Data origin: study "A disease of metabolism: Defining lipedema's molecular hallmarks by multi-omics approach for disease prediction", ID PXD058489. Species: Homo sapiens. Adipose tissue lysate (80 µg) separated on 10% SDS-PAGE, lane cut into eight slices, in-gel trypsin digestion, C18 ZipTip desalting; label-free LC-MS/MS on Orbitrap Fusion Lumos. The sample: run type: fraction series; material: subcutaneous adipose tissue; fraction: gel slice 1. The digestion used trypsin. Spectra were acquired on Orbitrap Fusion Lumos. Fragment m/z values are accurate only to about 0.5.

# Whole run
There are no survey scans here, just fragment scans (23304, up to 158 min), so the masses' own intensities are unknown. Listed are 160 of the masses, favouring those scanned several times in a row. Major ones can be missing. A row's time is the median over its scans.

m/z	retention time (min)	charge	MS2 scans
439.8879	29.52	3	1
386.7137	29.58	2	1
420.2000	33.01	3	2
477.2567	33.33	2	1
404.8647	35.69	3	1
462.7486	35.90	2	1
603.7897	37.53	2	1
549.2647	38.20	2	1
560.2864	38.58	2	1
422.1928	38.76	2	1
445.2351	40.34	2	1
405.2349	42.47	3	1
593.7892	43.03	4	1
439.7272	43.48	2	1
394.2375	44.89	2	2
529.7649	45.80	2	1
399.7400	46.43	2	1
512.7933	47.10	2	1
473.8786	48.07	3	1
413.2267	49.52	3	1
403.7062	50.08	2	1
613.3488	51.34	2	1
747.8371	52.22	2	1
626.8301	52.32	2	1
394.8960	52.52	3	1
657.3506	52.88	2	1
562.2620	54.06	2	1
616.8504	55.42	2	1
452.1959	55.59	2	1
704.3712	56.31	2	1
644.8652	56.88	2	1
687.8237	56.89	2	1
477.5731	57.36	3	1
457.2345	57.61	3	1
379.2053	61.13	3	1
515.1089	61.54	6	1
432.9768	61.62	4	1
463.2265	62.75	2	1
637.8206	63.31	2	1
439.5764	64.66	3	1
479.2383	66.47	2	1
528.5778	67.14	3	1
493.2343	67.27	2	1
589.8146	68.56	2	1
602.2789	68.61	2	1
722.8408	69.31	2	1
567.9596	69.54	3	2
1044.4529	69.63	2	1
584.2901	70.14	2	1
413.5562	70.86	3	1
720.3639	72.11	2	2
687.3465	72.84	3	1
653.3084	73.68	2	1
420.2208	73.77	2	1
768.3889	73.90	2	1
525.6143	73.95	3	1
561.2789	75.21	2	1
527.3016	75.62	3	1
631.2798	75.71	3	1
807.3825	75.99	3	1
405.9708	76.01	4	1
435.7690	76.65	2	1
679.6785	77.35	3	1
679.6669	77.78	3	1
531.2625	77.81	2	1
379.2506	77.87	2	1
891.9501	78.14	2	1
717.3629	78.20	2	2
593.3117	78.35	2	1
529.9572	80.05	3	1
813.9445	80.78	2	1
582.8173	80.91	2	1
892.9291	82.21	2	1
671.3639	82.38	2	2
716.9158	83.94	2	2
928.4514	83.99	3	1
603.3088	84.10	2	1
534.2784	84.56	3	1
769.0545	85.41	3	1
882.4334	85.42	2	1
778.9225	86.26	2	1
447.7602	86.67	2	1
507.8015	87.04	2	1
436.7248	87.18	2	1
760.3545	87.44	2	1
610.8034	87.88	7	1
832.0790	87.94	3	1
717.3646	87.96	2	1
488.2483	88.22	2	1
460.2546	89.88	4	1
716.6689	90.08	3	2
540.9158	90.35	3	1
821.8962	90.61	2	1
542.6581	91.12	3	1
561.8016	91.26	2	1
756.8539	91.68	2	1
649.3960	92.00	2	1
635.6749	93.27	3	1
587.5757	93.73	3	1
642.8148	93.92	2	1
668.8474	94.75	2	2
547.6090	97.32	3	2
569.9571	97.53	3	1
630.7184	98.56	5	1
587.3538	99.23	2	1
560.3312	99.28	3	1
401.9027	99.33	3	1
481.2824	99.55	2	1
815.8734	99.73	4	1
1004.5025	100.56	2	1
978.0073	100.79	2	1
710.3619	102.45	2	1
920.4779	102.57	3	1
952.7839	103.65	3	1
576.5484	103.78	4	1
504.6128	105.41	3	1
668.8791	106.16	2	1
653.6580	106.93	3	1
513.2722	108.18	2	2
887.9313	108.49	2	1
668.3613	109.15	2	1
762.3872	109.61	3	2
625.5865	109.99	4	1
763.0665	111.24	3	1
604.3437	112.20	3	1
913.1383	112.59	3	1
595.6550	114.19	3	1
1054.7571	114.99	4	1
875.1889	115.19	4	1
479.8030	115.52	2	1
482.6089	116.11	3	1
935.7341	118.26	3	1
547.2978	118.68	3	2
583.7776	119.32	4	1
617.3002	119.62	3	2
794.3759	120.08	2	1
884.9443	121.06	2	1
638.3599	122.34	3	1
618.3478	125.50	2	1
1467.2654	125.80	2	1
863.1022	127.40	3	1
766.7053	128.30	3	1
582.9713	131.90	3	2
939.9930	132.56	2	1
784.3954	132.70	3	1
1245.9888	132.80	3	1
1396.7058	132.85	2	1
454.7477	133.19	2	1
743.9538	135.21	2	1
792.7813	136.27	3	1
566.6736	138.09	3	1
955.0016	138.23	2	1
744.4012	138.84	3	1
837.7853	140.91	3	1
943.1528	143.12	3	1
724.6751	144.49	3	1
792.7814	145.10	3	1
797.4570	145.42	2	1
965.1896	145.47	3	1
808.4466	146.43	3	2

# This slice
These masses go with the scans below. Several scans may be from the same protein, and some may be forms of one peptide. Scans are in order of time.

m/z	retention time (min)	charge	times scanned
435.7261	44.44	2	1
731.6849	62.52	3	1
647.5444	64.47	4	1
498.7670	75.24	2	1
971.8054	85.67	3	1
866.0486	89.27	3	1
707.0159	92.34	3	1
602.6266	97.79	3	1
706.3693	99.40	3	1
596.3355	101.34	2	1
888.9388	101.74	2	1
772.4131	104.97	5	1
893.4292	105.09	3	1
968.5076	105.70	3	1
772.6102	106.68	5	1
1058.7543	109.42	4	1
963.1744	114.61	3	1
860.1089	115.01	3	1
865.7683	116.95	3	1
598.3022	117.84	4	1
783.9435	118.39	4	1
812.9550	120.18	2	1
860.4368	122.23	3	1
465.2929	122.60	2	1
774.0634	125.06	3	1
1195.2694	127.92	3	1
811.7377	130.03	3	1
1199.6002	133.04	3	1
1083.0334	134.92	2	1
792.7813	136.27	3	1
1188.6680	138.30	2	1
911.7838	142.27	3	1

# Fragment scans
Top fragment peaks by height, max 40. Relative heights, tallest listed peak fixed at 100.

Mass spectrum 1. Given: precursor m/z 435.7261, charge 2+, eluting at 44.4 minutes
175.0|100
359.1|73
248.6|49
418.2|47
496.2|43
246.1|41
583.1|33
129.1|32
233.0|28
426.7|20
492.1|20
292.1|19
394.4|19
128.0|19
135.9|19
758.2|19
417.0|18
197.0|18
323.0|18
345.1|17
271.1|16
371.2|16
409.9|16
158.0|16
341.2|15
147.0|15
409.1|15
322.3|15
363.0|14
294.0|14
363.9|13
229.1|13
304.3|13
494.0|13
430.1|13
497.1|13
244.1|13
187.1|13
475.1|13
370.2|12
Potential peptides:
1. QDPGQGLR, probability 0.95
From: T cell receptor beta variable 19 (TRBV19, A0A075B6N1) (or a close relative)
Assignments:
175.0|100 y1
359.1|73 n/a
248.6|49 n/a
418.2|47 n/a
496.2|43 n/a
246.1|41 n/a
583.1|33 b6
129.1|32 n/a
233.0|28 n/a
426.7|20 precursor-H2O 2+
492.1|20 n/a
292.1|19 n/a
394.4|19 n/a
128.0|19 n/a
135.9|19 n/a
758.2|19 n/a
417.0|18 n/a
197.0|18 n/a
323.0|18 b3-H2O
345.1|17 y3
271.1|16 y2-NH3
371.2|16 n/a
409.9|16 n/a
158.0|16 y1-NH3
341.2|15 b3
147.0|15 n/a
409.1|15 n/a
322.3|15 n/a
363.0|14 n/a
294.0|14 n/a
363.9|13 n/a
229.1|13 n/a
304.3|13 n/a
494.0|13 n/a
430.1|13 n/a
497.1|13 n/a
244.1|13 b2
187.1|13 n/a
475.1|13 n/a
370.2|12 n/a

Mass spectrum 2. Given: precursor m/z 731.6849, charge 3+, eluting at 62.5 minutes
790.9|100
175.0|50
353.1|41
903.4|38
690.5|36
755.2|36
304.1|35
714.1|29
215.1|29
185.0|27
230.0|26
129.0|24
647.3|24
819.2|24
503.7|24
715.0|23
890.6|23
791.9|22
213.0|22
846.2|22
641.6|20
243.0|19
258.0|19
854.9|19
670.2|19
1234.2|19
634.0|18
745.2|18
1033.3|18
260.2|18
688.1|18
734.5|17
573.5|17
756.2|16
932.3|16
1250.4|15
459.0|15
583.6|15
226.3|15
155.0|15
Potential peptides:
1. [Carbamyl]-ELQAKAESSSDEAVADTSRR, probability 0.35
2. ELQAK[Carbamyl]AESSSDEAVADTSRR, probability 0.05
Too few site-determining ions to place the modification firmly.
From: Laminin subunit alpha-4 (LAMA4, Q16363), if the peptide is right
Assignments, taking the likeliest candidate:
790.9|100 y15 2+
175.0|50 y1
353.1|41 y6 2+
903.4|38 n/a
690.5|36 y13 2+
755.2|36 y14 2+
304.1|35 n/a
714.1|29 n/a
215.1|29 n/a
185.0|27 n/a
230.0|26 n/a
129.0|24 n/a
647.3|24 y12 2+
819.2|24 n/a
503.7|24 n/a
715.0|23 n/a
890.6|23 y17 2+
791.9|22 n/a
213.0|22 n/a
846.2|22 n/a
641.6|20 n/a
243.0|19 n/a
258.0|19 n/a
854.9|19 y16 2+
670.2|19 n/a
1234.2|19 n/a
634.0|18 n/a
745.2|18 b14 2+
1033.3|18 n/a
260.2|18 y4 2+
688.1|18 n/a
734.5|17 n/a
573.5|17 n/a
756.2|16 n/a
932.3|16 b18 2+
1250.4|15 n/a
459.0|15 n/a
583.6|15 n/a
226.3|15 n/a
155.0|15 n/a

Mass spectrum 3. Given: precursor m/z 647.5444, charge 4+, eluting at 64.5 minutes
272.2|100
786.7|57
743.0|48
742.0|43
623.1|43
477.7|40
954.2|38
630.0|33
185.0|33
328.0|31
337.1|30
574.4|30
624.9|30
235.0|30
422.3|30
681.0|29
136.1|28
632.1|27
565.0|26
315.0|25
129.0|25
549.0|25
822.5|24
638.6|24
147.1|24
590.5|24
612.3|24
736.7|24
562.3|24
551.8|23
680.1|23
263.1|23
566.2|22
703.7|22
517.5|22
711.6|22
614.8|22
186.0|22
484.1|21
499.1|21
Potential peptides:
1. ESM[Oxidation]DTINHASQLVEQAHDM[Oxidation]RDK, probability 0.90
From: Laminin subunit alpha-4 (LAMA4, Q16363)
Assignments:
272.2|100 n/a
786.7|57 y13 2+ or b14 2+
743.0|48 y12 2+
742.0|43 y19 3+
623.1|43 y10 2+
477.7|40 n/a
954.2|38 b17 2+
630.0|33 n/a
185.0|33 n/a
328.0|31 n/a
337.1|30 n/a
574.4|30 n/a
624.9|30 n/a
235.0|30 n/a
422.3|30 n/a
681.0|29 n/a
136.1|28 n/a
632.1|27 n/a
565.0|26 y4
315.0|25 n/a
129.0|25 y1-H2O
549.0|25 y14 3+
822.5|24 y14 2+
638.6|24 n/a
147.1|24 y1
590.5|24 n/a
612.3|24 n/a
736.7|24 n/a
562.3|24 b5-H2O
551.8|23 b10 2+
680.1|23 n/a
263.1|23 n/a
566.2|22 n/a
703.7|22 n/a
517.5|22 n/a
711.6|22 n/a
614.8|22 n/a
186.0|22 n/a
484.1|21 n/a
499.1|21 n/a

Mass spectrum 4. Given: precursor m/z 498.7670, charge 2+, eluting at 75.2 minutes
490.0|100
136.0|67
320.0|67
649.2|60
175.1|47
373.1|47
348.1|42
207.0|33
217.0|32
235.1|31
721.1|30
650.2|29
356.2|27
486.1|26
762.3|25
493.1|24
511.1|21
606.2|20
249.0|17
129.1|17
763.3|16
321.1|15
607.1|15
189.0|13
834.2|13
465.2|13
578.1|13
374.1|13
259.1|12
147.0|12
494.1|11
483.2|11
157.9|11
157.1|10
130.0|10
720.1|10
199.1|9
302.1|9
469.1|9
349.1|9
Potential peptides:
1. YALAAGQFR, probability 0.99
From: Spermatogenesis-associated protein 16 (SPATA16, Q9BXB7)
Assignments:
490.0|100 precursor-H2O 2+
136.0|67 n/a
320.0|67 a3
649.2|60 y6
175.1|47 y1
373.1|47 n/a
348.1|42 b3
207.0|33 a2
217.0|32 b2-H2O
235.1|31 b2
721.1|30 n/a
650.2|29 y6 iso1
356.2|27 n/a
486.1|26 n/a
762.3|25 y7
493.1|24 n/a
511.1|21 n/a
606.2|20 n/a
249.0|17 n/a
129.1|17 n/a
763.3|16 n/a
321.1|15 n/a
607.1|15 n/a
189.0|13 n/a
834.2|13 n/a
465.2|13 n/a
578.1|13 y5
374.1|13 n/a
259.1|12 n/a
147.0|12 n/a
494.1|11 n/a
483.2|11 n/a
157.9|11 n/a
157.1|10 y1-H2O
130.0|10 n/a
720.1|10 n/a
199.1|9 n/a
302.1|9 n/a
469.1|9 n/a
349.1|9 n/a

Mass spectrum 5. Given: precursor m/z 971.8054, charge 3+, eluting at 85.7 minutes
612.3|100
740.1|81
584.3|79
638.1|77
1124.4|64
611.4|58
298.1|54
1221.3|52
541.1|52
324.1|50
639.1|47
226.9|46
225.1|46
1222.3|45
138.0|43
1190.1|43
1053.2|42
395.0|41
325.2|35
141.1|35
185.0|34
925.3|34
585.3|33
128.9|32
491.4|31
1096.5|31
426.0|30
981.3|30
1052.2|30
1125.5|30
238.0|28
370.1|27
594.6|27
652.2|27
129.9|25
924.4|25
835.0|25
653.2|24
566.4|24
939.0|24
Potential peptides:
1. SHVEDGDIAGAPASSPEAPPAEQDPVQLK at M+1, probability 0.90
From: Ribosome-binding protein 1 (RRBP1, Q9P2E9)
Assignments:
612.3|100 n/a
740.1|81 b7
584.3|79 y5
638.1|77 n/a
1124.4|64 y10
611.4|58 n/a
298.1|54 n/a
1221.3|52 y11
541.1|52 n/a
324.1|50 b3
639.1|47 n/a
226.9|46 b4 2+
225.1|46 b2
1222.3|45 y11 iso1
138.0|43 n/a
1190.1|43 n/a
1053.2|42 n/a
395.0|41 n/a
325.2|35 n/a
141.1|35 n/a
185.0|34 n/a
925.3|34 n/a
585.3|33 y5 iso1
128.9|32 y1-H2O
491.4|31 b10 2+
1096.5|31 n/a
426.0|30 n/a
981.3|30 b10
1052.2|30 b11
1125.5|30 y10 iso1
238.0|28 n/a
370.1|27 y3-H2O
594.6|27 n/a
652.2|27 n/a
129.9|25 n/a
924.4|25 b9
835.0|25 n/a
653.2|24 n/a
566.4|24 y5-H2O or b12-H2O 2+
939.0|24 n/a

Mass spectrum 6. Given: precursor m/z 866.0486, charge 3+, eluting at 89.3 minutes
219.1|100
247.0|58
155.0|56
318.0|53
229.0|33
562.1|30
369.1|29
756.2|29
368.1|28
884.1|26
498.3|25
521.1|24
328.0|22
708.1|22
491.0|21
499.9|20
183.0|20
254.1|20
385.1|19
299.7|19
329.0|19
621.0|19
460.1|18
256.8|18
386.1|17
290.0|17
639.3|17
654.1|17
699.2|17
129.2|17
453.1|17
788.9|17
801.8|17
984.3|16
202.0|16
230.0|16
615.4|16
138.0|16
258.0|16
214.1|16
Potential peptides:
1. MAAAAAAAGDSDSWDADAFSVEDPVR, probability 0.60
From: Eukaryotic translation initiation factor 3 subunit J (EIF3J, O75822), if the peptide is right
Assignments:
219.1|100 n/a
247.0|58 n/a
155.0|56 n/a
318.0|53 n/a
229.0|33 n/a
562.1|30 n/a
369.1|29 n/a
756.2|29 n/a
368.1|28 n/a
884.1|26 n/a
498.3|25 n/a
521.1|24 n/a
328.0|22 n/a
708.1|22 n/a
491.0|21 n/a
499.9|20 n/a
183.0|20 n/a
254.1|20 n/a
385.1|19 n/a
299.7|19 n/a
329.0|19 n/a
621.0|19 n/a
460.1|18 n/a
256.8|18 n/a
386.1|17 n/a
290.0|17 n/a
639.3|17 b14 2+
654.1|17 n/a
699.2|17 n/a
129.2|17 n/a
453.1|17 n/a
788.9|17 n/a
801.8|17 n/a
984.3|16 y18 2+
202.0|16 n/a
230.0|16 n/a
615.4|16 y5
138.0|16 n/a
258.0|16 n/a
214.1|16 n/a

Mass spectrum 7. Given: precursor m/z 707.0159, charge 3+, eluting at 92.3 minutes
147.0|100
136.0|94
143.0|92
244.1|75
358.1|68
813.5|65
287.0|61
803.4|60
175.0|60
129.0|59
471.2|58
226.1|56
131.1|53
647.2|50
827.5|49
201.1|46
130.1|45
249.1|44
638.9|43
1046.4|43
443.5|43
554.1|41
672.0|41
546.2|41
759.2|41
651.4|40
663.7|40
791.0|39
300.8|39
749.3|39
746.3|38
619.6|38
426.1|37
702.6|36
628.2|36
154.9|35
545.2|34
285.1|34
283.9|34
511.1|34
Potential peptides:
1. SAQALVEQM[Oxidation]VNEGVNADSIK, probability 0.99
From: Dystrophin (DMD, P11532)
Assignments:
147.0|100 y1
136.0|94 n/a
143.0|92 n/a
244.1|75 n/a
358.1|68 b4
813.5|65 n/a
287.0|61 b3
803.4|60 y8
175.0|60 n/a
129.0|59 y1-H2O
471.2|58 b5
226.1|56 n/a
131.1|53 a2
647.2|50 y6
827.5|49 b8
201.1|46 n/a
130.1|45 n/a
249.1|44 n/a
638.9|43 n/a
1046.4|43 y10
443.5|43 n/a
554.1|41 n/a
672.0|41 n/a
546.2|41 n/a
759.2|41 n/a
651.4|40 n/a
663.7|40 n/a
791.0|39 n/a
300.8|39 n/a
749.3|39 n/a
746.3|38 y7
619.6|38 n/a
426.1|37 n/a
702.6|36 n/a
628.2|36 n/a
154.9|35 n/a
545.2|34 n/a
285.1|34 n/a
283.9|34 n/a
511.1|34 n/a

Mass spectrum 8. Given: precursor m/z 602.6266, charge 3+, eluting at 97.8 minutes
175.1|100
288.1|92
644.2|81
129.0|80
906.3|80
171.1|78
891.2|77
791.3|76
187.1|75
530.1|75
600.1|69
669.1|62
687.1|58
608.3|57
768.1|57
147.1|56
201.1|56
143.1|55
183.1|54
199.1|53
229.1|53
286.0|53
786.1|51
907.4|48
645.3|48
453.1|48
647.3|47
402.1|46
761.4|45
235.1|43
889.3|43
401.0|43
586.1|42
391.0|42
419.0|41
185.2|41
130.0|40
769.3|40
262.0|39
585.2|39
Potential peptides: none found

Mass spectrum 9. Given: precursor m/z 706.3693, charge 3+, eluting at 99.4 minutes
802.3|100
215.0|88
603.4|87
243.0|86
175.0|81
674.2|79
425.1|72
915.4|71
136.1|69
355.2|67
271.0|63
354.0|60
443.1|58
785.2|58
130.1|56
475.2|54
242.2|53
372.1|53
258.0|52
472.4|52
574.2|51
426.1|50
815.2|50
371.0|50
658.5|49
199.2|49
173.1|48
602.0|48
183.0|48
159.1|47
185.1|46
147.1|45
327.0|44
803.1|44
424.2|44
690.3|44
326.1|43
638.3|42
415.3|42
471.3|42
Potential peptides:
1. LELNSM[Oxidation]QEQLIQAQNTLK, probability 0.90
From: Early endosome antigen 1 (EEA1, Q15075)
Assignments:
802.3|100 y7
215.0|88 a2
603.4|87 y5
243.0|86 b2
175.0|81 n/a
674.2|79 y6
425.1|72 n/a
915.4|71 y8
136.1|69 n/a
355.2|67 n/a
271.0|63 n/a
354.0|60 n/a
443.1|58 n/a
785.2|58 n/a
130.1|56 n/a
475.2|54 y4
242.2|53 n/a
372.1|53 n/a
258.0|52 n/a
472.4|52 n/a
574.2|51 n/a
426.1|50 n/a
815.2|50 n/a
371.0|50 n/a
658.5|49 b11 2+
199.2|49 n/a
173.1|48 n/a
602.0|48 n/a
183.0|48 n/a
159.1|47 n/a
185.1|46 n/a
147.1|45 y1
327.0|44 n/a
803.1|44 y7 iso1
424.2|44 n/a
690.3|44 n/a
326.1|43 n/a
638.3|42 n/a
415.3|42 n/a
471.3|42 n/a

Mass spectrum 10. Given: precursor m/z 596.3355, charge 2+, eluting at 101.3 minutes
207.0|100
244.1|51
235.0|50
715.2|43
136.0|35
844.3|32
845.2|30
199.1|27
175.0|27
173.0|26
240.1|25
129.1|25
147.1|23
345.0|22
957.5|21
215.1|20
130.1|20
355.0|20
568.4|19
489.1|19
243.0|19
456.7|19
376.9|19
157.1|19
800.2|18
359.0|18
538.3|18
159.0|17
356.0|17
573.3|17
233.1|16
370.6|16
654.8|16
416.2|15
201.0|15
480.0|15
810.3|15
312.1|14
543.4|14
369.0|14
Potential peptides:
1. SFIEGSLLTPK, probability 0.99
From: Oxysterol-binding protein 2 (OSBP2, Q969R2)
Assignments:
207.0|100 a2
244.1|51 y2
235.0|50 b2
715.2|43 y7
136.0|35 n/a
844.3|32 y8
845.2|30 n/a
199.1|27 n/a
175.0|27 n/a
173.0|26 n/a
240.1|25 n/a
129.1|25 y1-H2O
147.1|23 y1
345.0|22 y3
957.5|21 y9
215.1|20 n/a
130.1|20 n/a
355.0|20 n/a
568.4|19 n/a
489.1|19 n/a
243.0|19 n/a
456.7|19 n/a
376.9|19 n/a
157.1|19 n/a
800.2|18 n/a
359.0|18 n/a
538.3|18 n/a
159.0|17 n/a
356.0|17 n/a
573.3|17 n/a
233.1|16 n/a
370.6|16 n/a
654.8|16 n/a
416.2|15 n/a
201.0|15 n/a
480.0|15 n/a
810.3|15 n/a
312.1|14 n/a
543.4|14 n/a
369.0|14 n/a

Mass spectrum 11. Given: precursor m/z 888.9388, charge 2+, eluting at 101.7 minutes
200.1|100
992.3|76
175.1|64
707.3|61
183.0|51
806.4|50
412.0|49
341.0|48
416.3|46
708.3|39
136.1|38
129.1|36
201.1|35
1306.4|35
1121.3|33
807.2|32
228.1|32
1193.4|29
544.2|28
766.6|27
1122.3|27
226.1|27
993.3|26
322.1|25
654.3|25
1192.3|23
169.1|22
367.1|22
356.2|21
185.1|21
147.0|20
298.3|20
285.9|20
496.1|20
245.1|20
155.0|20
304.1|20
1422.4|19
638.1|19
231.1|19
Potential peptides:
1. NLQN[Deamidated]NAEWVYQGAIR, probability 0.75
2. NLQNN[Deamidated]AEWVYQGAIR, probability 0.20
Too few site-determining ions to place the modification firmly.
From: Apolipoprotein B-100 (APOB, P04114)
Assignments, taking the likeliest candidate:
200.1|100 a2
992.3|76 y8
175.1|64 y1
707.3|61 y6
183.0|51 n/a
806.4|50 y7
412.0|49 n/a
341.0|48 y3-H2O
416.3|46 y4
708.3|39 n/a
136.1|38 imm Y
129.1|36 n/a
201.1|35 n/a
1306.4|35 y11
1121.3|33 y9
807.2|32 y7 iso1
228.1|32 b2
1193.4|29 n/a
544.2|28 y5
766.6|27 n/a
1122.3|27 y9 iso1
226.1|27 n/a
993.3|26 y8 iso1
322.1|25 n/a
654.3|25 y11 2+
1192.3|23 y10
169.1|22 n/a
367.1|22 n/a
356.2|21 b3
185.1|21 n/a
147.0|20 n/a
298.3|20 n/a
285.9|20 n/a
496.1|20 n/a
245.1|20 n/a
155.0|20 n/a
304.1|20 n/a
1422.4|19 n/a
638.1|19 b6-H2O
231.1|19 n/a

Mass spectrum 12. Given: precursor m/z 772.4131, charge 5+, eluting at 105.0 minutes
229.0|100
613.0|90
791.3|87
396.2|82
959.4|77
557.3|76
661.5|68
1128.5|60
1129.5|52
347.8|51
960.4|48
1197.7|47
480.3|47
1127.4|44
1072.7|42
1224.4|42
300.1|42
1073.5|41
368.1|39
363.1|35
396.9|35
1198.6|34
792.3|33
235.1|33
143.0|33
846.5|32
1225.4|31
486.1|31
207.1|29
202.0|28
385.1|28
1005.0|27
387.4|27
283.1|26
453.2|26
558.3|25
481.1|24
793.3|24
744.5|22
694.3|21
Potential peptides:
1. GGNVGINSFGFGGSNVHIILRPNTQPPPAPAPHATLPR, probability 0.90
From: Fatty acid synthase (FASN, P49327)
Assignments:
229.0|100 b3
613.0|90 n/a
791.3|87 y7
396.2|82 y7 2+
959.4|77 y9
557.3|76 y5
661.5|68 y13 2+
1128.5|60 n/a
1129.5|52 n/a
347.8|51 y6 2+
960.4|48 y9 iso1
1197.7|47 y22 2+
480.3|47 y9 2+
1127.4|44 y11
1072.7|42 y20 2+
1224.4|42 y12
300.1|42 n/a
1073.5|41 n/a
368.1|39 n/a
363.1|35 n/a
396.9|35 n/a
1198.6|34 n/a
792.3|33 y7 iso1
235.1|33 n/a
143.0|33 n/a
846.5|32 b25 3+ or b9
1225.4|31 y12 iso1
486.1|31 y4
207.1|29 n/a
202.0|28 n/a
385.1|28 y3 or b5
1005.0|27 y29 3+
387.4|27 n/a
283.1|26 n/a
453.2|26 n/a
558.3|25 y5 iso1
481.1|24 n/a
793.3|24 n/a
744.5|22 n/a
694.3|21 y6

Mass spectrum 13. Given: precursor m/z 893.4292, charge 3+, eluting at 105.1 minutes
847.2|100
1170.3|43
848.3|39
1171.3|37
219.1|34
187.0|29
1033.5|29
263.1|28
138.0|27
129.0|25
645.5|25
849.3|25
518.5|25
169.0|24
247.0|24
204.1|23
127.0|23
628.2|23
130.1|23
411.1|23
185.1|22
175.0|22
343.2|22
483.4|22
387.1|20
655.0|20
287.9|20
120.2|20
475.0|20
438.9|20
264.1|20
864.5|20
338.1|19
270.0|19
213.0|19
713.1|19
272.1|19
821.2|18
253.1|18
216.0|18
Potential peptides:
1. VFGETTNSLSVAWDHADGPVQQYR at M+1, probability 0.85
From: Collagen alpha-1(XII) chain (COL12A1, Q99715)
Assignments:
847.2|100 y7
1170.3|43 y10 or b22 2+
848.3|39 y7 iso1
1171.3|37 n/a
219.1|34 a2
187.0|29 n/a
1033.5|29 y9
263.1|28 n/a
138.0|27 n/a
129.0|25 n/a
645.5|25 n/a
849.3|25 n/a
518.5|25 n/a
169.0|24 n/a
247.0|24 b2
204.1|23 n/a
127.0|23 n/a
628.2|23 n/a
130.1|23 n/a
411.1|23 n/a
185.1|22 n/a
175.0|22 y1
343.2|22 n/a
483.4|22 n/a
387.1|20 n/a
655.0|20 n/a
287.9|20 n/a
120.2|20 imm F
475.0|20 n/a
438.9|20 n/a
264.1|20 n/a
864.5|20 n/a
338.1|19 y2
270.0|19 n/a
213.0|19 n/a
713.1|19 n/a
272.1|19 n/a
821.2|18 y14 2+
253.1|18 n/a
216.0|18 n/a

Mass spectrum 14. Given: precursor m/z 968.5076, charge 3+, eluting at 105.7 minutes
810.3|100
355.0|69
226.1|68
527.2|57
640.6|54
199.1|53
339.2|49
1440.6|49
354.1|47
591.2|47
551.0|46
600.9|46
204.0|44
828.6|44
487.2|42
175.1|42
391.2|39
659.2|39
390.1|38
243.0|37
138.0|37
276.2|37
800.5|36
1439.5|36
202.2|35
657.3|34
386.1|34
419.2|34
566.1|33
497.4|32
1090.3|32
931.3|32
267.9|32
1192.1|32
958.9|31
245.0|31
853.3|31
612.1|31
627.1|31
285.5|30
Potential peptides:
1. QPIPASSM[Oxidation]PQQIGIPTSSLTQVVHSAGR, probability 0.90
From: Serine/threonine-protein kinase WNK1 (WNK1, Q9H4A3)
Assignments:
810.3|100 b8-H2O
355.0|69 n/a
226.1|68 b2
527.2|57 y5
640.6|54 n/a
199.1|53 n/a
339.2|49 b3
1440.6|49 n/a
354.1|47 n/a
591.2|47 n/a
551.0|46 n/a
600.9|46 n/a
204.0|44 n/a
828.6|44 n/a
487.2|42 n/a
175.1|42 y1
391.2|39 n/a
659.2|39 n/a
390.1|38 y4
243.0|37 n/a
138.0|37 n/a
276.2|37 n/a
800.5|36 n/a
1439.5|36 n/a
202.2|35 n/a
657.3|34 n/a
386.1|34 n/a
419.2|34 b4-NH3
566.1|33 n/a
497.4|32 n/a
1090.3|32 b21 2+
931.3|32 n/a
267.9|32 n/a
1192.1|32 n/a
958.9|31 n/a
245.0|31 n/a
853.3|31 y8
612.1|31 n/a
627.1|31 n/a
285.5|30 n/a

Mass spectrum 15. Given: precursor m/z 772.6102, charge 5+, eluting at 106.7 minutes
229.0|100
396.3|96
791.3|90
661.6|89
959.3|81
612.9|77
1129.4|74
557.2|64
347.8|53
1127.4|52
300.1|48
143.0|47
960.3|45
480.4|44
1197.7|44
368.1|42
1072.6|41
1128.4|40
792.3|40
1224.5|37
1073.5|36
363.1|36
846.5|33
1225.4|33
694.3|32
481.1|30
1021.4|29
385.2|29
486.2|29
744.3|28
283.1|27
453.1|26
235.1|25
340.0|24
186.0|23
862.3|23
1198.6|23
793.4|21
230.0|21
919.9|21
Potential peptides:
1. GGNVGINSFGFGGSN[Deamidated]VHIILRPNTQPPPAPAPHATLPR, probability 0.45
2. GGNVGINSFGFGGSNVHIILRPN[Deamidated]TQPPPAPAPHATLPR, probability 0.10
3. GGNVGINSFGFGGSNVHIILRPNTQPPPAPAPHATLPR at M+1, probability 0.05
4. GGNVGINSFGFGGSNVHIILR[Deamidated]PNTQPPPAPAPHATLPR, probability 0.05
From: Fatty acid synthase (FASN, P49327), if the peptide is right
Assignments, taking the likeliest candidate:
229.0|100 b3
396.3|96 y7 2+
791.3|90 y7
661.6|89 n/a
959.3|81 y9
612.9|77 y12 2+
1129.4|74 y21 2+
557.2|64 y5
347.8|53 y6 2+
1127.4|52 y11
300.1|48 n/a
143.0|47 n/a
960.3|45 y9 iso1
480.4|44 y9 2+
1197.7|44 y22 2+
368.1|42 b5-NH3 or y3-NH3
1072.6|41 y20 2+
1128.4|40 y11 iso1
792.3|40 y7 iso1
1224.5|37 y12
1073.5|36 n/a
363.1|36 n/a
846.5|33 n/a
1225.4|33 y12 iso1
694.3|32 y6
481.1|30 n/a
1021.4|29 n/a
385.2|29 y3 or b5
486.2|29 y4
744.3|28 n/a
283.1|27 n/a
453.1|26 n/a
235.1|25 n/a
340.0|24 n/a
186.0|23 n/a
862.3|23 y8
1198.6|23 n/a
793.4|21 n/a
230.0|21 n/a
919.9|21 n/a

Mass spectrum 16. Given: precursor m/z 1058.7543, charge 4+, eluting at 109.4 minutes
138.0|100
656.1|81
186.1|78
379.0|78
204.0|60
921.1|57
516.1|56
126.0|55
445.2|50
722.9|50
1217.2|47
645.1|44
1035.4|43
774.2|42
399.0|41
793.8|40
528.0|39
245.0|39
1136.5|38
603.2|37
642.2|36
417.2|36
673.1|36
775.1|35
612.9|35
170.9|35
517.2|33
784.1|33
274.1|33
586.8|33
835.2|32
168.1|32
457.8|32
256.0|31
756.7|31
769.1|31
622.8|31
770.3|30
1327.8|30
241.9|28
Potential peptides:
1. TPFVTHPGYDTGNGIQLPGTSGQQPSVGQQM[Oxidation]IFEEHGFR at M+1, probability 0.55
From: Fibronectin (FN1, P02751), if the peptide is right
Assignments:
138.0|100 n/a
656.1|81 n/a
186.1|78 n/a
379.0|78 y3
204.0|60 n/a
921.1|57 y7
516.1|56 y4
126.0|55 n/a
445.2|50 b4
722.9|50 b14 2+
1217.2|47 y22 2+
645.1|44 y5
1035.4|43 n/a
774.2|42 y6
399.0|41 n/a
793.8|40 n/a
528.0|39 n/a
245.0|39 n/a
1136.5|38 n/a
603.2|37 n/a
642.2|36 n/a
417.2|36 n/a
673.1|36 n/a
775.1|35 n/a
612.9|35 n/a
170.9|35 a2
517.2|33 n/a
784.1|33 n/a
274.1|33 n/a
586.8|33 n/a
835.2|32 n/a
168.1|32 n/a
457.8|32 n/a
256.0|31 n/a
756.7|31 n/a
769.1|31 n/a
622.8|31 n/a
770.3|30 n/a
1327.8|30 n/a
241.9|28 n/a

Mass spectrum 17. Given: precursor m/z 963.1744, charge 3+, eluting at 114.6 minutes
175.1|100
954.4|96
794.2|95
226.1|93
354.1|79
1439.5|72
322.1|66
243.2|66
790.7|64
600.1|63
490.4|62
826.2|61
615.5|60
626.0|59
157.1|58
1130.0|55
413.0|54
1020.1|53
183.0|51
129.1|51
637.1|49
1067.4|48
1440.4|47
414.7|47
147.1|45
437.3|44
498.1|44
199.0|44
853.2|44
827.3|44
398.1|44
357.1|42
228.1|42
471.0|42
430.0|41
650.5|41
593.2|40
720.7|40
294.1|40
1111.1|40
Relative to scan 14, the neutral mass is about 16.00 Da lighter. Recurring here: scan 14's b2, y1 and y8.
Potential peptides:
1. QPIPASSMPQQIGIPTSSLTQVVHSAGR, probability 0.90
From: Serine/threonine-protein kinase WNK1 (WNK1, Q9H4A3)
Assignments:
175.1|100 y1
954.4|96 y9
794.2|95 n/a
226.1|93 b2
354.1|79 n/a
1439.5|72 y14
322.1|66 n/a
243.2|66 n/a
790.7|64 n/a
600.1|63 n/a
490.4|62 n/a
826.2|61 n/a
615.5|60 n/a
626.0|59 y6
157.1|58 n/a
1130.0|55 n/a
413.0|54 n/a
1020.1|53 n/a
183.0|51 n/a
129.1|51 n/a
637.1|49 n/a
1067.4|48 y10
1440.4|47 y14 iso1
414.7|47 n/a
147.1|45 n/a
437.3|44 n/a
498.1|44 n/a
199.0|44 n/a
853.2|44 y8
827.3|44 n/a
398.1|44 n/a
357.1|42 n/a
228.1|42 n/a
471.0|42 n/a
430.0|41 n/a
650.5|41 n/a
593.2|40 n/a
720.7|40 y14 2+
294.1|40 n/a
1111.1|40 n/a

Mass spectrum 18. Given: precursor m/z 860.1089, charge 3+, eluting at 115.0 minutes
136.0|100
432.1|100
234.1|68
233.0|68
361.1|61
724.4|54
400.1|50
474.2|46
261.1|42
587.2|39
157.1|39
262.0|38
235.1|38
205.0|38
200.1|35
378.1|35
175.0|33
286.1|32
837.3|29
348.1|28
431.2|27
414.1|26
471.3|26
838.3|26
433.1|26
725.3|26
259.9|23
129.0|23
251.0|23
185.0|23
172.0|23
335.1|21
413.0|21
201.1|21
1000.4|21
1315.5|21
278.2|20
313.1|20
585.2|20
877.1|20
Potential peptides:
1. TMQALPYSTVGNSNNYLHLSVLR, probability 0.90
From: Complement C3 (C3, P01024)
Assignments:
136.0|100 imm Y
432.1|100 b4
234.1|68 n/a
233.0|68 b2
361.1|61 b3
724.4|54 y6
400.1|50 n/a
474.2|46 y4
261.1|42 n/a
587.2|39 y5
157.1|39 y1-H2O
262.0|38 n/a
235.1|38 n/a
205.0|38 a2
200.1|35 n/a
378.1|35 n/a
175.0|33 y1
286.1|32 n/a
837.3|29 n/a
348.1|28 n/a
431.2|27 n/a
414.1|26 b4-H2O
471.3|26 n/a
838.3|26 n/a
433.1|26 b4 iso1
725.3|26 y6 iso1
259.9|23 n/a
129.0|23 n/a
251.0|23 n/a
185.0|23 n/a
172.0|23 n/a
335.1|21 n/a
413.0|21 n/a
201.1|21 n/a
1000.4|21 y8
1315.5|21 y11
278.2|20 n/a
313.1|20 n/a
585.2|20 n/a
877.1|20 n/a

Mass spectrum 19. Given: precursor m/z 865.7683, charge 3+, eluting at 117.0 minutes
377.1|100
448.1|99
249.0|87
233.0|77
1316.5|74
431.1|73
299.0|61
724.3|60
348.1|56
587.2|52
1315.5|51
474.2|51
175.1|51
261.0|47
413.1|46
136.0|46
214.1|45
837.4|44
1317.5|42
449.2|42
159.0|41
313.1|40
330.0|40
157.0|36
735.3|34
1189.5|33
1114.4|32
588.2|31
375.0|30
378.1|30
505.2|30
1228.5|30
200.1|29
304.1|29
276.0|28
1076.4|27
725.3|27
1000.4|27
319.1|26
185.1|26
Potential peptides:
1. TM[Oxidation]QALPYSTVGN[Deamidated]SNNYLHLSVLR, probability 0.20
2. TM[Oxidation]Q[Deamidated]ALPYSTVGNSNNYLHLSVLR, probability 0.10
3. TM[Oxidation]QALPYSTVGNSN[Deamidated]NYLHLSVLR, probability 0.05
Too few site-determining ions to place the modification firmly.
From: Complement C3 (C3, P01024), if the peptide is right
Assignments, taking the likeliest candidate:
377.1|100 b3
448.1|99 b4
249.0|87 b2
233.0|77 n/a
1316.5|74 n/a
431.1|73 n/a
299.0|61 n/a
724.3|60 y6
348.1|56 n/a
587.2|52 y5
1315.5|51 y11
474.2|51 y4
175.1|51 y1
261.0|47 n/a
413.1|46 n/a
136.0|46 imm Y
214.1|45 n/a
837.4|44 y7
1317.5|42 n/a
449.2|42 b4 iso1
159.0|41 n/a
313.1|40 n/a
330.0|40 n/a
157.0|36 y1-H2O
735.3|34 n/a
1189.5|33 n/a
1114.4|32 y9
588.2|31 n/a
375.0|30 n/a
378.1|30 b3 iso1
505.2|30 b9 2+
1228.5|30 y10
200.1|29 n/a
304.1|29 n/a
276.0|28 n/a
1076.4|27 n/a
725.3|27 y6 iso1
1000.4|27 y8
319.1|26 n/a
185.1|26 n/a

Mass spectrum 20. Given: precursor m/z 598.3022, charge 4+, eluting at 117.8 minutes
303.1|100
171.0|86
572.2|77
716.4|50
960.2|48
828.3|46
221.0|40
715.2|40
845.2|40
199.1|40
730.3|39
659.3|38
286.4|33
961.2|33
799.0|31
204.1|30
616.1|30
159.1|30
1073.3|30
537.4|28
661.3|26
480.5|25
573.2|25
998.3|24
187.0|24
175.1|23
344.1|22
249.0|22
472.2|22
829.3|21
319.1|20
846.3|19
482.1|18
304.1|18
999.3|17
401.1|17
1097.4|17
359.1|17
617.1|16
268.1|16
Potential peptides:
1. DKDQEVLLQTFLDDASPGDKR, probability 0.99
From: Apolipoprotein B-100 (APOB, P04114)
Assignments:
303.1|100 y2
171.0|86 n/a
572.2|77 y5
716.4|50 n/a
960.2|48 y9
828.3|46 b7
221.0|40 n/a
715.2|40 b6
845.2|40 y8
199.1|40 n/a
730.3|39 y7
659.3|38 y6
286.4|33 n/a
961.2|33 y9 iso1
799.0|31 n/a
204.1|30 n/a
616.1|30 b5
159.1|30 n/a
1073.3|30 y10
537.4|28 y10 2+
661.3|26 y12 2+
480.5|25 y9 2+
573.2|25 y5 iso1
998.3|24 n/a
187.0|24 n/a
175.1|23 y1
344.1|22 n/a
249.0|22 n/a
472.2|22 n/a
829.3|21 b7 iso1
319.1|20 n/a
846.3|19 y8 iso1
482.1|18 n/a
304.1|18 n/a
999.3|17 n/a
401.1|17 y3-NH3
1097.4|17 n/a
359.1|17 b3
617.1|16 b5 iso1
268.1|16 n/a

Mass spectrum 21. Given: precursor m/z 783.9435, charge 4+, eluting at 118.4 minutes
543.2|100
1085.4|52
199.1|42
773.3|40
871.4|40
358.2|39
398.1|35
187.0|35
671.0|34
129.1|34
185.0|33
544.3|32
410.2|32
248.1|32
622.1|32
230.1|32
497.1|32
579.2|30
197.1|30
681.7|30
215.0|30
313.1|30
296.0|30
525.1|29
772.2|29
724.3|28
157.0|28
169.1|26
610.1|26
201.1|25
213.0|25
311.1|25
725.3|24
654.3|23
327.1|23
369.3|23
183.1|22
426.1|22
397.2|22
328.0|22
Potential peptides:
1. AKQPDLAPGLTTIGASPTQTVTLVTQPVVTK, probability 0.90
From: Dystrophin (DMD, P11532)
Assignments:
543.2|100 y5
1085.4|52 y10
199.1|42 n/a
773.3|40 n/a
871.4|40 y8
358.2|39 n/a
398.1|35 n/a
187.0|35 n/a
671.0|34 y6
129.1|34 y1-H2O
185.0|33 n/a
544.3|32 y5 iso1
410.2|32 n/a
248.1|32 y2
622.1|32 n/a
230.1|32 n/a
497.1|32 n/a
579.2|30 n/a
197.1|30 n/a
681.7|30 n/a
215.0|30 n/a
313.1|30 n/a
296.0|30 n/a
525.1|29 y5-H2O
772.2|29 y7
724.3|28 b7
157.0|28 n/a
169.1|26 n/a
610.1|26 n/a
201.1|25 n/a
213.0|25 b4 2+
311.1|25 b3-NH3
725.3|24 n/a
654.3|23 y6-NH3 or b13 2+
327.1|23 b6 2+
369.3|23 n/a
183.1|22 n/a
426.1|22 n/a
397.2|22 a4
328.0|22 n/a

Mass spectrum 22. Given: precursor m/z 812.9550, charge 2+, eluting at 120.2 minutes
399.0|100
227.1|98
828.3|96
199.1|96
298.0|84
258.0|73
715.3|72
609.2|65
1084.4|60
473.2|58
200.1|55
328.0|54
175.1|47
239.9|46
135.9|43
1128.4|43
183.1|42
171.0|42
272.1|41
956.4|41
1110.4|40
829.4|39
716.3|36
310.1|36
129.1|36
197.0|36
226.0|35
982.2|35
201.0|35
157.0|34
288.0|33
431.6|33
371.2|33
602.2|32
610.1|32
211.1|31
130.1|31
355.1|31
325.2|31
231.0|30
Potential peptides: no peptide assigned

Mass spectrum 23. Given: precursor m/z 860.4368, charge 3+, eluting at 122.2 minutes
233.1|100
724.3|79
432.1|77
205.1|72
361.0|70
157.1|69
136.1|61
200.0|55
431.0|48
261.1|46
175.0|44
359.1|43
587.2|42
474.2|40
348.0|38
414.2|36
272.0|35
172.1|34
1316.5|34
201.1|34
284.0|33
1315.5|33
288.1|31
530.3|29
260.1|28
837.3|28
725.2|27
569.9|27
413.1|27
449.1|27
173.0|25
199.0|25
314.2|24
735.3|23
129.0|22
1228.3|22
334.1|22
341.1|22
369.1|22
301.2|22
Potential peptides:
1. TMQALPYSTVGN[Deamidated]SNNYLHLSVLR, probability 0.20
2. TMQALPYSTVGNSN[Deamidated]NYLHLSVLR, probability 0.10
3. TMQALPYSTVGNSNN[Deamidated]YLHLSVLR, probability 0.10
Too few site-determining ions to place the modification firmly.
From: Complement C3 (C3, P01024), if the peptide is right
Assignments, taking the likeliest candidate:
233.1|100 n/a
724.3|79 y6
432.1|77 b4
205.1|72 a2
361.0|70 b3
157.1|69 y1-H2O
136.1|61 imm Y
200.0|55 n/a
431.0|48 n/a
261.1|46 n/a
175.0|44 y1
359.1|43 n/a
587.2|42 y5
474.2|40 y4
348.0|38 n/a
414.2|36 n/a
272.0|35 n/a
172.1|34 n/a
1316.5|34 y11 iso1
201.1|34 n/a
284.0|33 n/a
1315.5|33 y11
288.1|31 y2
530.3|29 n/a
260.1|28 n/a
837.3|28 y7
725.2|27 y6 iso1
569.9|27 n/a
413.1|27 n/a
449.1|27 n/a
173.0|25 n/a
199.0|25 n/a
314.2|24 n/a
735.3|23 y13-H2O 2+
129.0|22 n/a
1228.3|22 n/a
334.1|22 n/a
341.1|22 n/a
369.1|22 y3-H2O
301.2|22 n/a

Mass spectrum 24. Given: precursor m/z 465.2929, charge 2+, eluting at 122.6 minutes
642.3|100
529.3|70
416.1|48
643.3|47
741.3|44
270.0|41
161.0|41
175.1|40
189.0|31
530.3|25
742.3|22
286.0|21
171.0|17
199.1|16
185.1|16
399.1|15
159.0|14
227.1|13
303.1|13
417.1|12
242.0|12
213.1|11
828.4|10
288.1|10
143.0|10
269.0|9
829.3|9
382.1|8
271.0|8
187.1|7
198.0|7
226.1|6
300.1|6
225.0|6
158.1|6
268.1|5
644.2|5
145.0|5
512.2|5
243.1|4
Potential peptides:
1. ADITKLIR, probability 0.98
From: Nik-related protein kinase (NRK, Q7Z2Y5)
Assignments:
642.3|100 b6
529.3|70 y4
416.1|48 n/a
643.3|47 b6 iso1
741.3|44 n/a
270.0|41 n/a
161.0|41 n/a
175.1|40 y1
189.0|31 n/a
530.3|25 y4 iso1
742.3|22 n/a
286.0|21 n/a
171.0|17 n/a
199.1|16 n/a
185.1|16 n/a
399.1|15 n/a
159.0|14 a2
227.1|13 n/a
303.1|13 n/a
417.1|12 n/a
242.0|12 n/a
213.1|11 n/a
828.4|10 n/a
288.1|10 y2
143.0|10 n/a
269.0|9 n/a
829.3|9 n/a
382.1|8 n/a
271.0|8 n/a
187.1|7 b2
198.0|7 n/a
226.1|6 n/a
300.1|6 b3
225.0|6 n/a
158.1|6 y1-NH3
268.1|5 n/a
644.2|5 n/a
145.0|5 n/a
512.2|5 n/a
243.1|4 n/a

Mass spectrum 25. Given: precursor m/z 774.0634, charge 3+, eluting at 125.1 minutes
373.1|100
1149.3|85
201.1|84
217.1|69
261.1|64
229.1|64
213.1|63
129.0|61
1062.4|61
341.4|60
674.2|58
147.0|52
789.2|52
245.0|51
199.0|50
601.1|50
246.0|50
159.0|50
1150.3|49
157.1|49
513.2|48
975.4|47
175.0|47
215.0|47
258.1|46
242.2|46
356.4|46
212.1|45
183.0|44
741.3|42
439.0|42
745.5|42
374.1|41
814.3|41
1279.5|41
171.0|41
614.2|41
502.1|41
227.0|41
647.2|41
Potential peptides: not identified

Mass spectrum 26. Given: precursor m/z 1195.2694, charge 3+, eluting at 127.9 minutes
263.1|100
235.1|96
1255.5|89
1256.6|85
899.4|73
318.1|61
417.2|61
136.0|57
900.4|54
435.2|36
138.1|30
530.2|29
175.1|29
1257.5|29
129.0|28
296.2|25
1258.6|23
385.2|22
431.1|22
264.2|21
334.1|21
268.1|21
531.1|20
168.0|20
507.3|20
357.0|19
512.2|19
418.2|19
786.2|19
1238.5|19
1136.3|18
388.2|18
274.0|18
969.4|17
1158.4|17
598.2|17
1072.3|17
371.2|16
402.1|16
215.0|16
Potential peptides:
1. VYATILNAGTN[Deamidated]TDGFKEQGVTFPSGDIQEQLIR, probability 0.35
2. VYATILN[Deamidated]AGTNTDGFKEQGVTFPSGDIQEQLIR, probability 0.25
3. VYATILNAGTNTDGFKEQ[Deamidated]GVTFPSGDIQEQLIR, probability 0.15
Too few site-determining ions to place the modification firmly.
From: Fatty acid synthase (FASN, P49327), if the peptide is right
Assignments, taking the likeliest candidate:
263.1|100 b2
235.1|96 a2
1255.5|89 y11
1256.6|85 y11 iso1
899.4|73 y7
318.1|61 n/a
417.2|61 b4-H2O
136.0|57 imm Y
900.4|54 y7 iso1
435.2|36 b4
138.1|30 n/a
530.2|29 b5-H2O
175.1|29 y1
1257.5|29 n/a
129.0|28 n/a
296.2|25 n/a
1258.6|23 n/a
385.2|22 n/a
431.1|22 n/a
264.2|21 n/a
334.1|21 b3
268.1|21 n/a
531.1|20 n/a
168.0|20 n/a
507.3|20 n/a
357.0|19 n/a
512.2|19 y4-NH3
418.2|19 b4-H2O iso1
786.2|19 n/a
1238.5|19 y11-NH3
1136.3|18 n/a
388.2|18 b7 2+
274.0|18 n/a
969.4|17 n/a
1158.4|17 y10
598.2|17 n/a
1072.3|17 n/a
371.2|16 n/a
402.1|16 n/a
215.0|16 n/a

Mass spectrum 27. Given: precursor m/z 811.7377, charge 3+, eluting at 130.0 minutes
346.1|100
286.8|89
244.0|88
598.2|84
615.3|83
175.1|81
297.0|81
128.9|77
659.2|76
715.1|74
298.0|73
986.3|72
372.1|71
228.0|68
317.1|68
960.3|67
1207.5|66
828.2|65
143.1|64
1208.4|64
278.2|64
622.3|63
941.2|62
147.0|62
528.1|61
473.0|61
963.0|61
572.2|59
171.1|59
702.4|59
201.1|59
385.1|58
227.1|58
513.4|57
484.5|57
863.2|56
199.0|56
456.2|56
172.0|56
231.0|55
Compared with scan 20, this peptide measures about 43.01 Da heavier. Shared peaks include that scan's b6, b7 and y1. Moved by the same mass: that scan's y2 to 346.1, y5 to 615.3, y6 to 702.4.
Potential peptides:
1. DKDQEVLLQTFLDDASPGDK[Carbamyl]R, probability 0.90
From: Apolipoprotein B-100 (APOB, P04114)
Assignments:
346.1|100 y2
286.8|89 n/a
244.0|88 b2
598.2|84 n/a
615.3|83 y5
175.1|81 y1
297.0|81 n/a
128.9|77 n/a
659.2|76 b11 2+
715.1|74 b6
298.0|73 n/a
986.3|72 n/a
372.1|71 n/a
228.0|68 n/a
317.1|68 n/a
960.3|67 n/a
1207.5|66 n/a
828.2|65 b7
143.1|64 n/a
1208.4|64 n/a
278.2|64 n/a
622.3|63 n/a
941.2|62 b8
147.0|62 n/a
528.1|61 n/a
473.0|61 n/a
963.0|61 n/a
572.2|59 n/a
171.1|59 n/a
702.4|59 y6
201.1|59 n/a
385.1|58 n/a
227.1|58 n/a
513.4|57 n/a
484.5|57 n/a
863.2|56 n/a
199.0|56 n/a
456.2|56 n/a
172.0|56 n/a
231.0|55 n/a

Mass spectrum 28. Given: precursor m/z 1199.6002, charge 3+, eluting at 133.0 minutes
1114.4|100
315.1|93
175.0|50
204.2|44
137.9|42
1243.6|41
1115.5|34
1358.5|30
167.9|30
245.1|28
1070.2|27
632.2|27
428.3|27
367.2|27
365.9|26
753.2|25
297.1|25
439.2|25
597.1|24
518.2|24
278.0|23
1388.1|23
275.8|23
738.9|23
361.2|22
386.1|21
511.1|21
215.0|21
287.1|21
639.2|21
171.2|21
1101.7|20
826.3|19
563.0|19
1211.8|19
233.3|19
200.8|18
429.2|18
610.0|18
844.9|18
Potential peptides:
1. NSLLIAPM[Oxidation]PTASTAQILGNN[Deamidated]ESIEPYTSNIYTR, probability 0.25
2. NSLLIAPM[Oxidation]PTASTAQILGN[Deamidated]NESIEPYTSNIYTR, probability 0.20
3. NSLLIAPM[Oxidation]PTASTAQ[Deamidated]ILGNNESIEPYTSNIYTR, probability 0.05
Too few site-determining ions to place the modification firmly.
From: Ribonucleoside-diphosphate reductase large subunit (RRM1, P23921), if the peptide is right
Assignments, taking the likeliest candidate:
1114.4|100 y9
315.1|93 b3
175.0|50 y1
204.2|44 n/a
137.9|42 n/a
1243.6|41 y10
1115.5|34 y9 iso1
1358.5|30 n/a
167.9|30 n/a
245.1|28 n/a
1070.2|27 n/a
632.2|27 n/a
428.3|27 n/a
367.2|27 n/a
365.9|26 n/a
753.2|25 y6
297.1|25 b3-H2O
439.2|25 y3
597.1|24 n/a
518.2|24 n/a
278.0|23 n/a
1388.1|23 n/a
275.8|23 n/a
738.9|23 n/a
361.2|22 n/a
386.1|21 n/a
511.1|21 n/a
215.0|21 n/a
287.1|21 a3
639.2|21 n/a
171.2|21 n/a
1101.7|20 n/a
826.3|19 n/a
563.0|19 n/a
1211.8|19 n/a
233.3|19 n/a
200.8|18 n/a
429.2|18 n/a
610.0|18 n/a
844.9|18 n/a

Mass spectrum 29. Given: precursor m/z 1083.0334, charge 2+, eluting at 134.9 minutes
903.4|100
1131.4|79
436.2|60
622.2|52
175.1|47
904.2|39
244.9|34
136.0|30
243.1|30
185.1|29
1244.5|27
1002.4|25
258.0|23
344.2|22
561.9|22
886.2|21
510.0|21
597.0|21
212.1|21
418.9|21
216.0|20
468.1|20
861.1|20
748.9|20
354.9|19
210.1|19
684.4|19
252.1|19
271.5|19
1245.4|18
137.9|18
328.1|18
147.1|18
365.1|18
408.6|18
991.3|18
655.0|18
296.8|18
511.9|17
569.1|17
Potential peptides:
1. LEM[Oxidation]PSSLM[Oxidation]LEVPALADFNR, probability 0.90
From: Dystrophin (DMD, P11532)
Assignments:
903.4|100 y8
1131.4|79 y10
436.2|60 y3
622.2|52 y5
175.1|47 y1
904.2|39 y8 iso1
244.9|34 n/a
136.0|30 n/a
243.1|30 b2
185.1|29 n/a
1244.5|27 y11 or b11-H2O
1002.4|25 y9
258.0|23 n/a
344.2|22 n/a
561.9|22 n/a
886.2|21 n/a
510.0|21 n/a
597.0|21 n/a
212.1|21 n/a
418.9|21 n/a
216.0|20 n/a
468.1|20 n/a
861.1|20 n/a
748.9|20 n/a
354.9|19 n/a
210.1|19 n/a
684.4|19 n/a
252.1|19 n/a
271.5|19 n/a
1245.4|18 n/a
137.9|18 n/a
328.1|18 n/a
147.1|18 n/a
365.1|18 n/a
408.6|18 n/a
991.3|18 n/a
655.0|18 n/a
296.8|18 n/a
511.9|17 n/a
569.1|17 n/a

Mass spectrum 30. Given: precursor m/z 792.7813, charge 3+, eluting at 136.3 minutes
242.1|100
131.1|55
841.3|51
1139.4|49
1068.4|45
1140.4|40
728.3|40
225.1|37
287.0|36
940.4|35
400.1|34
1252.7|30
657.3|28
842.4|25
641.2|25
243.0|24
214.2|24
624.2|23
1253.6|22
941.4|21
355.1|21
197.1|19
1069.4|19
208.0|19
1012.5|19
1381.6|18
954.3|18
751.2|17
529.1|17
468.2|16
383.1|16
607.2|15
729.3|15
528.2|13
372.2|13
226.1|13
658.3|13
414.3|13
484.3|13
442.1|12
Potential peptides:
1. LQLN[Deamidated]GNLQLELAQVLAQERPK, probability 0.75
2. LQLNGN[Deamidated]LQLELAQVLAQERPK, probability 0.15
Too few site-determining ions to place the modification firmly.
From: Fatty acid synthase (FASN, P49327)
Assignments, taking the likeliest candidate:
242.1|100 b2
131.1|55 n/a
841.3|51 y7
1139.4|49 y10
1068.4|45 y9 or y19 2+
1140.4|40 y10 iso1
728.3|40 y6
225.1|37 b2-NH3
287.0|36 n/a
940.4|35 y8
400.1|34 y3
1252.7|30 y11
657.3|28 y5
842.4|25 y7 iso1
641.2|25 b6
243.0|24 n/a
214.2|24 n/a
624.2|23 b6-NH3
1253.6|22 y11 iso1
941.4|21 y8 iso1
355.1|21 b3
197.1|19 n/a
1069.4|19 n/a
208.0|19 n/a
1012.5|19 n/a
1381.6|18 y12
954.3|18 y17 2+
751.2|17 n/a
529.1|17 y4
468.2|16 n/a
383.1|16 y3-NH3
607.2|15 n/a
729.3|15 y6 iso1
528.2|13 n/a
372.2|13 n/a
226.1|13 n/a
658.3|13 y5 iso1
414.3|13 n/a
484.3|13 n/a
442.1|12 a4

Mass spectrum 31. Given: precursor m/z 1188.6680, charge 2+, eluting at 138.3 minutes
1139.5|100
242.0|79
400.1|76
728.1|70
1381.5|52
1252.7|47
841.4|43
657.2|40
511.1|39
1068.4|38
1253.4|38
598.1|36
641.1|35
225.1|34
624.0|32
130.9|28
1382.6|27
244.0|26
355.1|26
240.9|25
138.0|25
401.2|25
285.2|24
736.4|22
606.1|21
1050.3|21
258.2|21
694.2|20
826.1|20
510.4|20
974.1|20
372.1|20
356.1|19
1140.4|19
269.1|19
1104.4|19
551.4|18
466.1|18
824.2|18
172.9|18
Potential peptides:
1. LQLN[Deamidated]GNLQLELAQVLAQERPK, probability 0.60
2. LQLNGN[Deamidated]LQLELAQVLAQERPK, probability 0.35
Too few site-determining ions to place the modification firmly.
From: Fatty acid synthase (FASN, P49327)
Assignments, taking the likeliest candidate:
1139.5|100 y10
242.0|79 b2
400.1|76 y3
728.1|70 n/a
1381.5|52 y12
1252.7|47 y11
841.4|43 y7
657.2|40 y5
511.1|39 n/a
1068.4|38 y9
1253.4|38 n/a
598.1|36 n/a
641.1|35 b6
225.1|34 n/a
624.0|32 n/a
130.9|28 n/a
1382.6|27 y12 iso1
244.0|26 y2
355.1|26 b3
240.9|25 n/a
138.0|25 n/a
401.2|25 y3 iso1
285.2|24 n/a
736.4|22 b7-H2O
606.1|21 n/a
1050.3|21 n/a
258.2|21 n/a
694.2|20 n/a
826.1|20 n/a
510.4|20 n/a
974.1|20 n/a
372.1|20 n/a
356.1|19 n/a
1140.4|19 y10 iso1
269.1|19 n/a
1104.4|19 n/a
551.4|18 n/a
466.1|18 n/a
824.2|18 y7-NH3
172.9|18 n/a

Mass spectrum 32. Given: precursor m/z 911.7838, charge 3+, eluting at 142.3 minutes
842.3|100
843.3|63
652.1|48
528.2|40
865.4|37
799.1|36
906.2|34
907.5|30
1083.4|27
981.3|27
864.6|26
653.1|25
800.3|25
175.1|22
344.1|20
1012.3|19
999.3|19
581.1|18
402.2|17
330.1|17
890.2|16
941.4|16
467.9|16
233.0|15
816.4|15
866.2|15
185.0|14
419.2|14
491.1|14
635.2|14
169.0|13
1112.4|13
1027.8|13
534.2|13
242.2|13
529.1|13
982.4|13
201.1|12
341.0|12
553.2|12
Potential peptides: not identified

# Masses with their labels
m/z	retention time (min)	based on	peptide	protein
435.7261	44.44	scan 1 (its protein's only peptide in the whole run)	QDPGQGLR	TRBV19 (or a close relative) (rests on one peptide)
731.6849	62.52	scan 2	[Carbamyl]-ELQAKAESSSDEAVADTSRR (only a guess)	LAMA4, if the peptide is right
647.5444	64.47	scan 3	ESM[Oxidation]DTINHASQLVEQAHDM[Oxidation]RDK	LAMA4
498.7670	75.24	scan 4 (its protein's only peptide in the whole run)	YALAAGQFR	SPATA16 (rests on one peptide)
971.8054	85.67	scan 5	SHVEDGDIAGAPASSPEAPPAEQDPVQLK at M+1	RRBP1
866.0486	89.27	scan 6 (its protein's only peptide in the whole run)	MAAAAAAAGDSDSWDADAFSVEDPVR (uncertain)	EIF3J, if the peptide is right (rests on one peptide)
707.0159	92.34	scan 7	SAQALVEQM[Oxidation]VNEGVNADSIK	DMD
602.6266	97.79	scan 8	unlabelled	-
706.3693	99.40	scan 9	LELNSM[Oxidation]QEQLIQAQNTLK	EEA1
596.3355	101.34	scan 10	SFIEGSLLTPK	OSBP2
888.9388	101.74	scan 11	NLQN[Deamidated]NAEWVYQGAIR (site uncertain)	APOB
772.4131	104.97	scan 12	GGNVGINSFGFGGSNVHIILRPNTQPPPAPAPHATLPR	FASN
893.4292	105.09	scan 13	VFGETTNSLSVAWDHADGPVQQYR at M+1	COL12A1
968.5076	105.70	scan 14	QPIPASSM[Oxidation]PQQIGIPTSSLTQVVHSAGR	WNK1
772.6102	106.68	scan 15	GGNVGINSFGFGGSN[Deamidated]VHIILRPNTQPPPAPAPHATLPR (only a guess)	FASN, if the peptide is right
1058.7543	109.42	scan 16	TPFVTHPGYDTGNGIQLPGTSGQQPSVGQQM[Oxidation]IFEEHGFR at M+1 (uncertain)	FN1, if the peptide is right
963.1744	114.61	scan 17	QPIPASSMPQQIGIPTSSLTQVVHSAGR	WNK1
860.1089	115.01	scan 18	TMQALPYSTVGNSNNYLHLSVLR	C3
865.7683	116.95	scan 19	TM[Oxidation]QALPYSTVGN[Deamidated]SNNYLHLSVLR (only a guess)	C3, if the peptide is right
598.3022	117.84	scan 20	DKDQEVLLQTFLDDASPGDKR	APOB
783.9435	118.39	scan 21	AKQPDLAPGLTTIGASPTQTVTLVTQPVVTK	DMD
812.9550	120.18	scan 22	unlabelled	-
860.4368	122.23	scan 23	TMQALPYSTVGN[Deamidated]SNNYLHLSVLR (only a guess)	C3, if the peptide is right
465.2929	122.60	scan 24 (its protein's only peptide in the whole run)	ADITKLIR	NRK (rests on one peptide)
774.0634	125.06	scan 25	unlabelled	-
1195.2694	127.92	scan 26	VYATILNAGTN[Deamidated]TDGFKEQGVTFPSGDIQEQLIR (only a guess)	FASN, if the peptide is right
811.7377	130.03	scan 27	DKDQEVLLQTFLDDASPGDK[Carbamyl]R	APOB
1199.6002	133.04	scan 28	NSLLIAPM[Oxidation]PTASTAQILGNN[Deamidated]ESIEPYTSNIYTR (only a guess)	RRM1, if the peptide is right
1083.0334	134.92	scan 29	LEM[Oxidation]PSSLM[Oxidation]LEVPALADFNR	DMD
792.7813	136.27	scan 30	LQLN[Deamidated]GNLQLELAQVLAQERPK (site uncertain)	FASN
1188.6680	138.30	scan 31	LQLN[Deamidated]GNLQLELAQVLAQERPK (site uncertain)	FASN
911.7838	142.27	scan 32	unlabelled	-

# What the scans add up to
- Scans 7, 21 and 29: 3 peptides of Dystrophin (DMD, P11532). These scans cover residues 783-802, 2422-2452 and 2459-2477 of its 3685 residues.
- Scans 11, 20 and 27: 2 peptides of Apolipoprotein B-100 (APOB, P04114). These scans cover residues 538-558 and 4107-4121 of its 4563 residues.
- Scans 12, 30 and 31: 2 peptides of Fatty acid synthase (FASN, P49327). These scans cover residues 385-422 and 1188-1208 of its 2511 residues. Scans 15 and 26 may belong here too.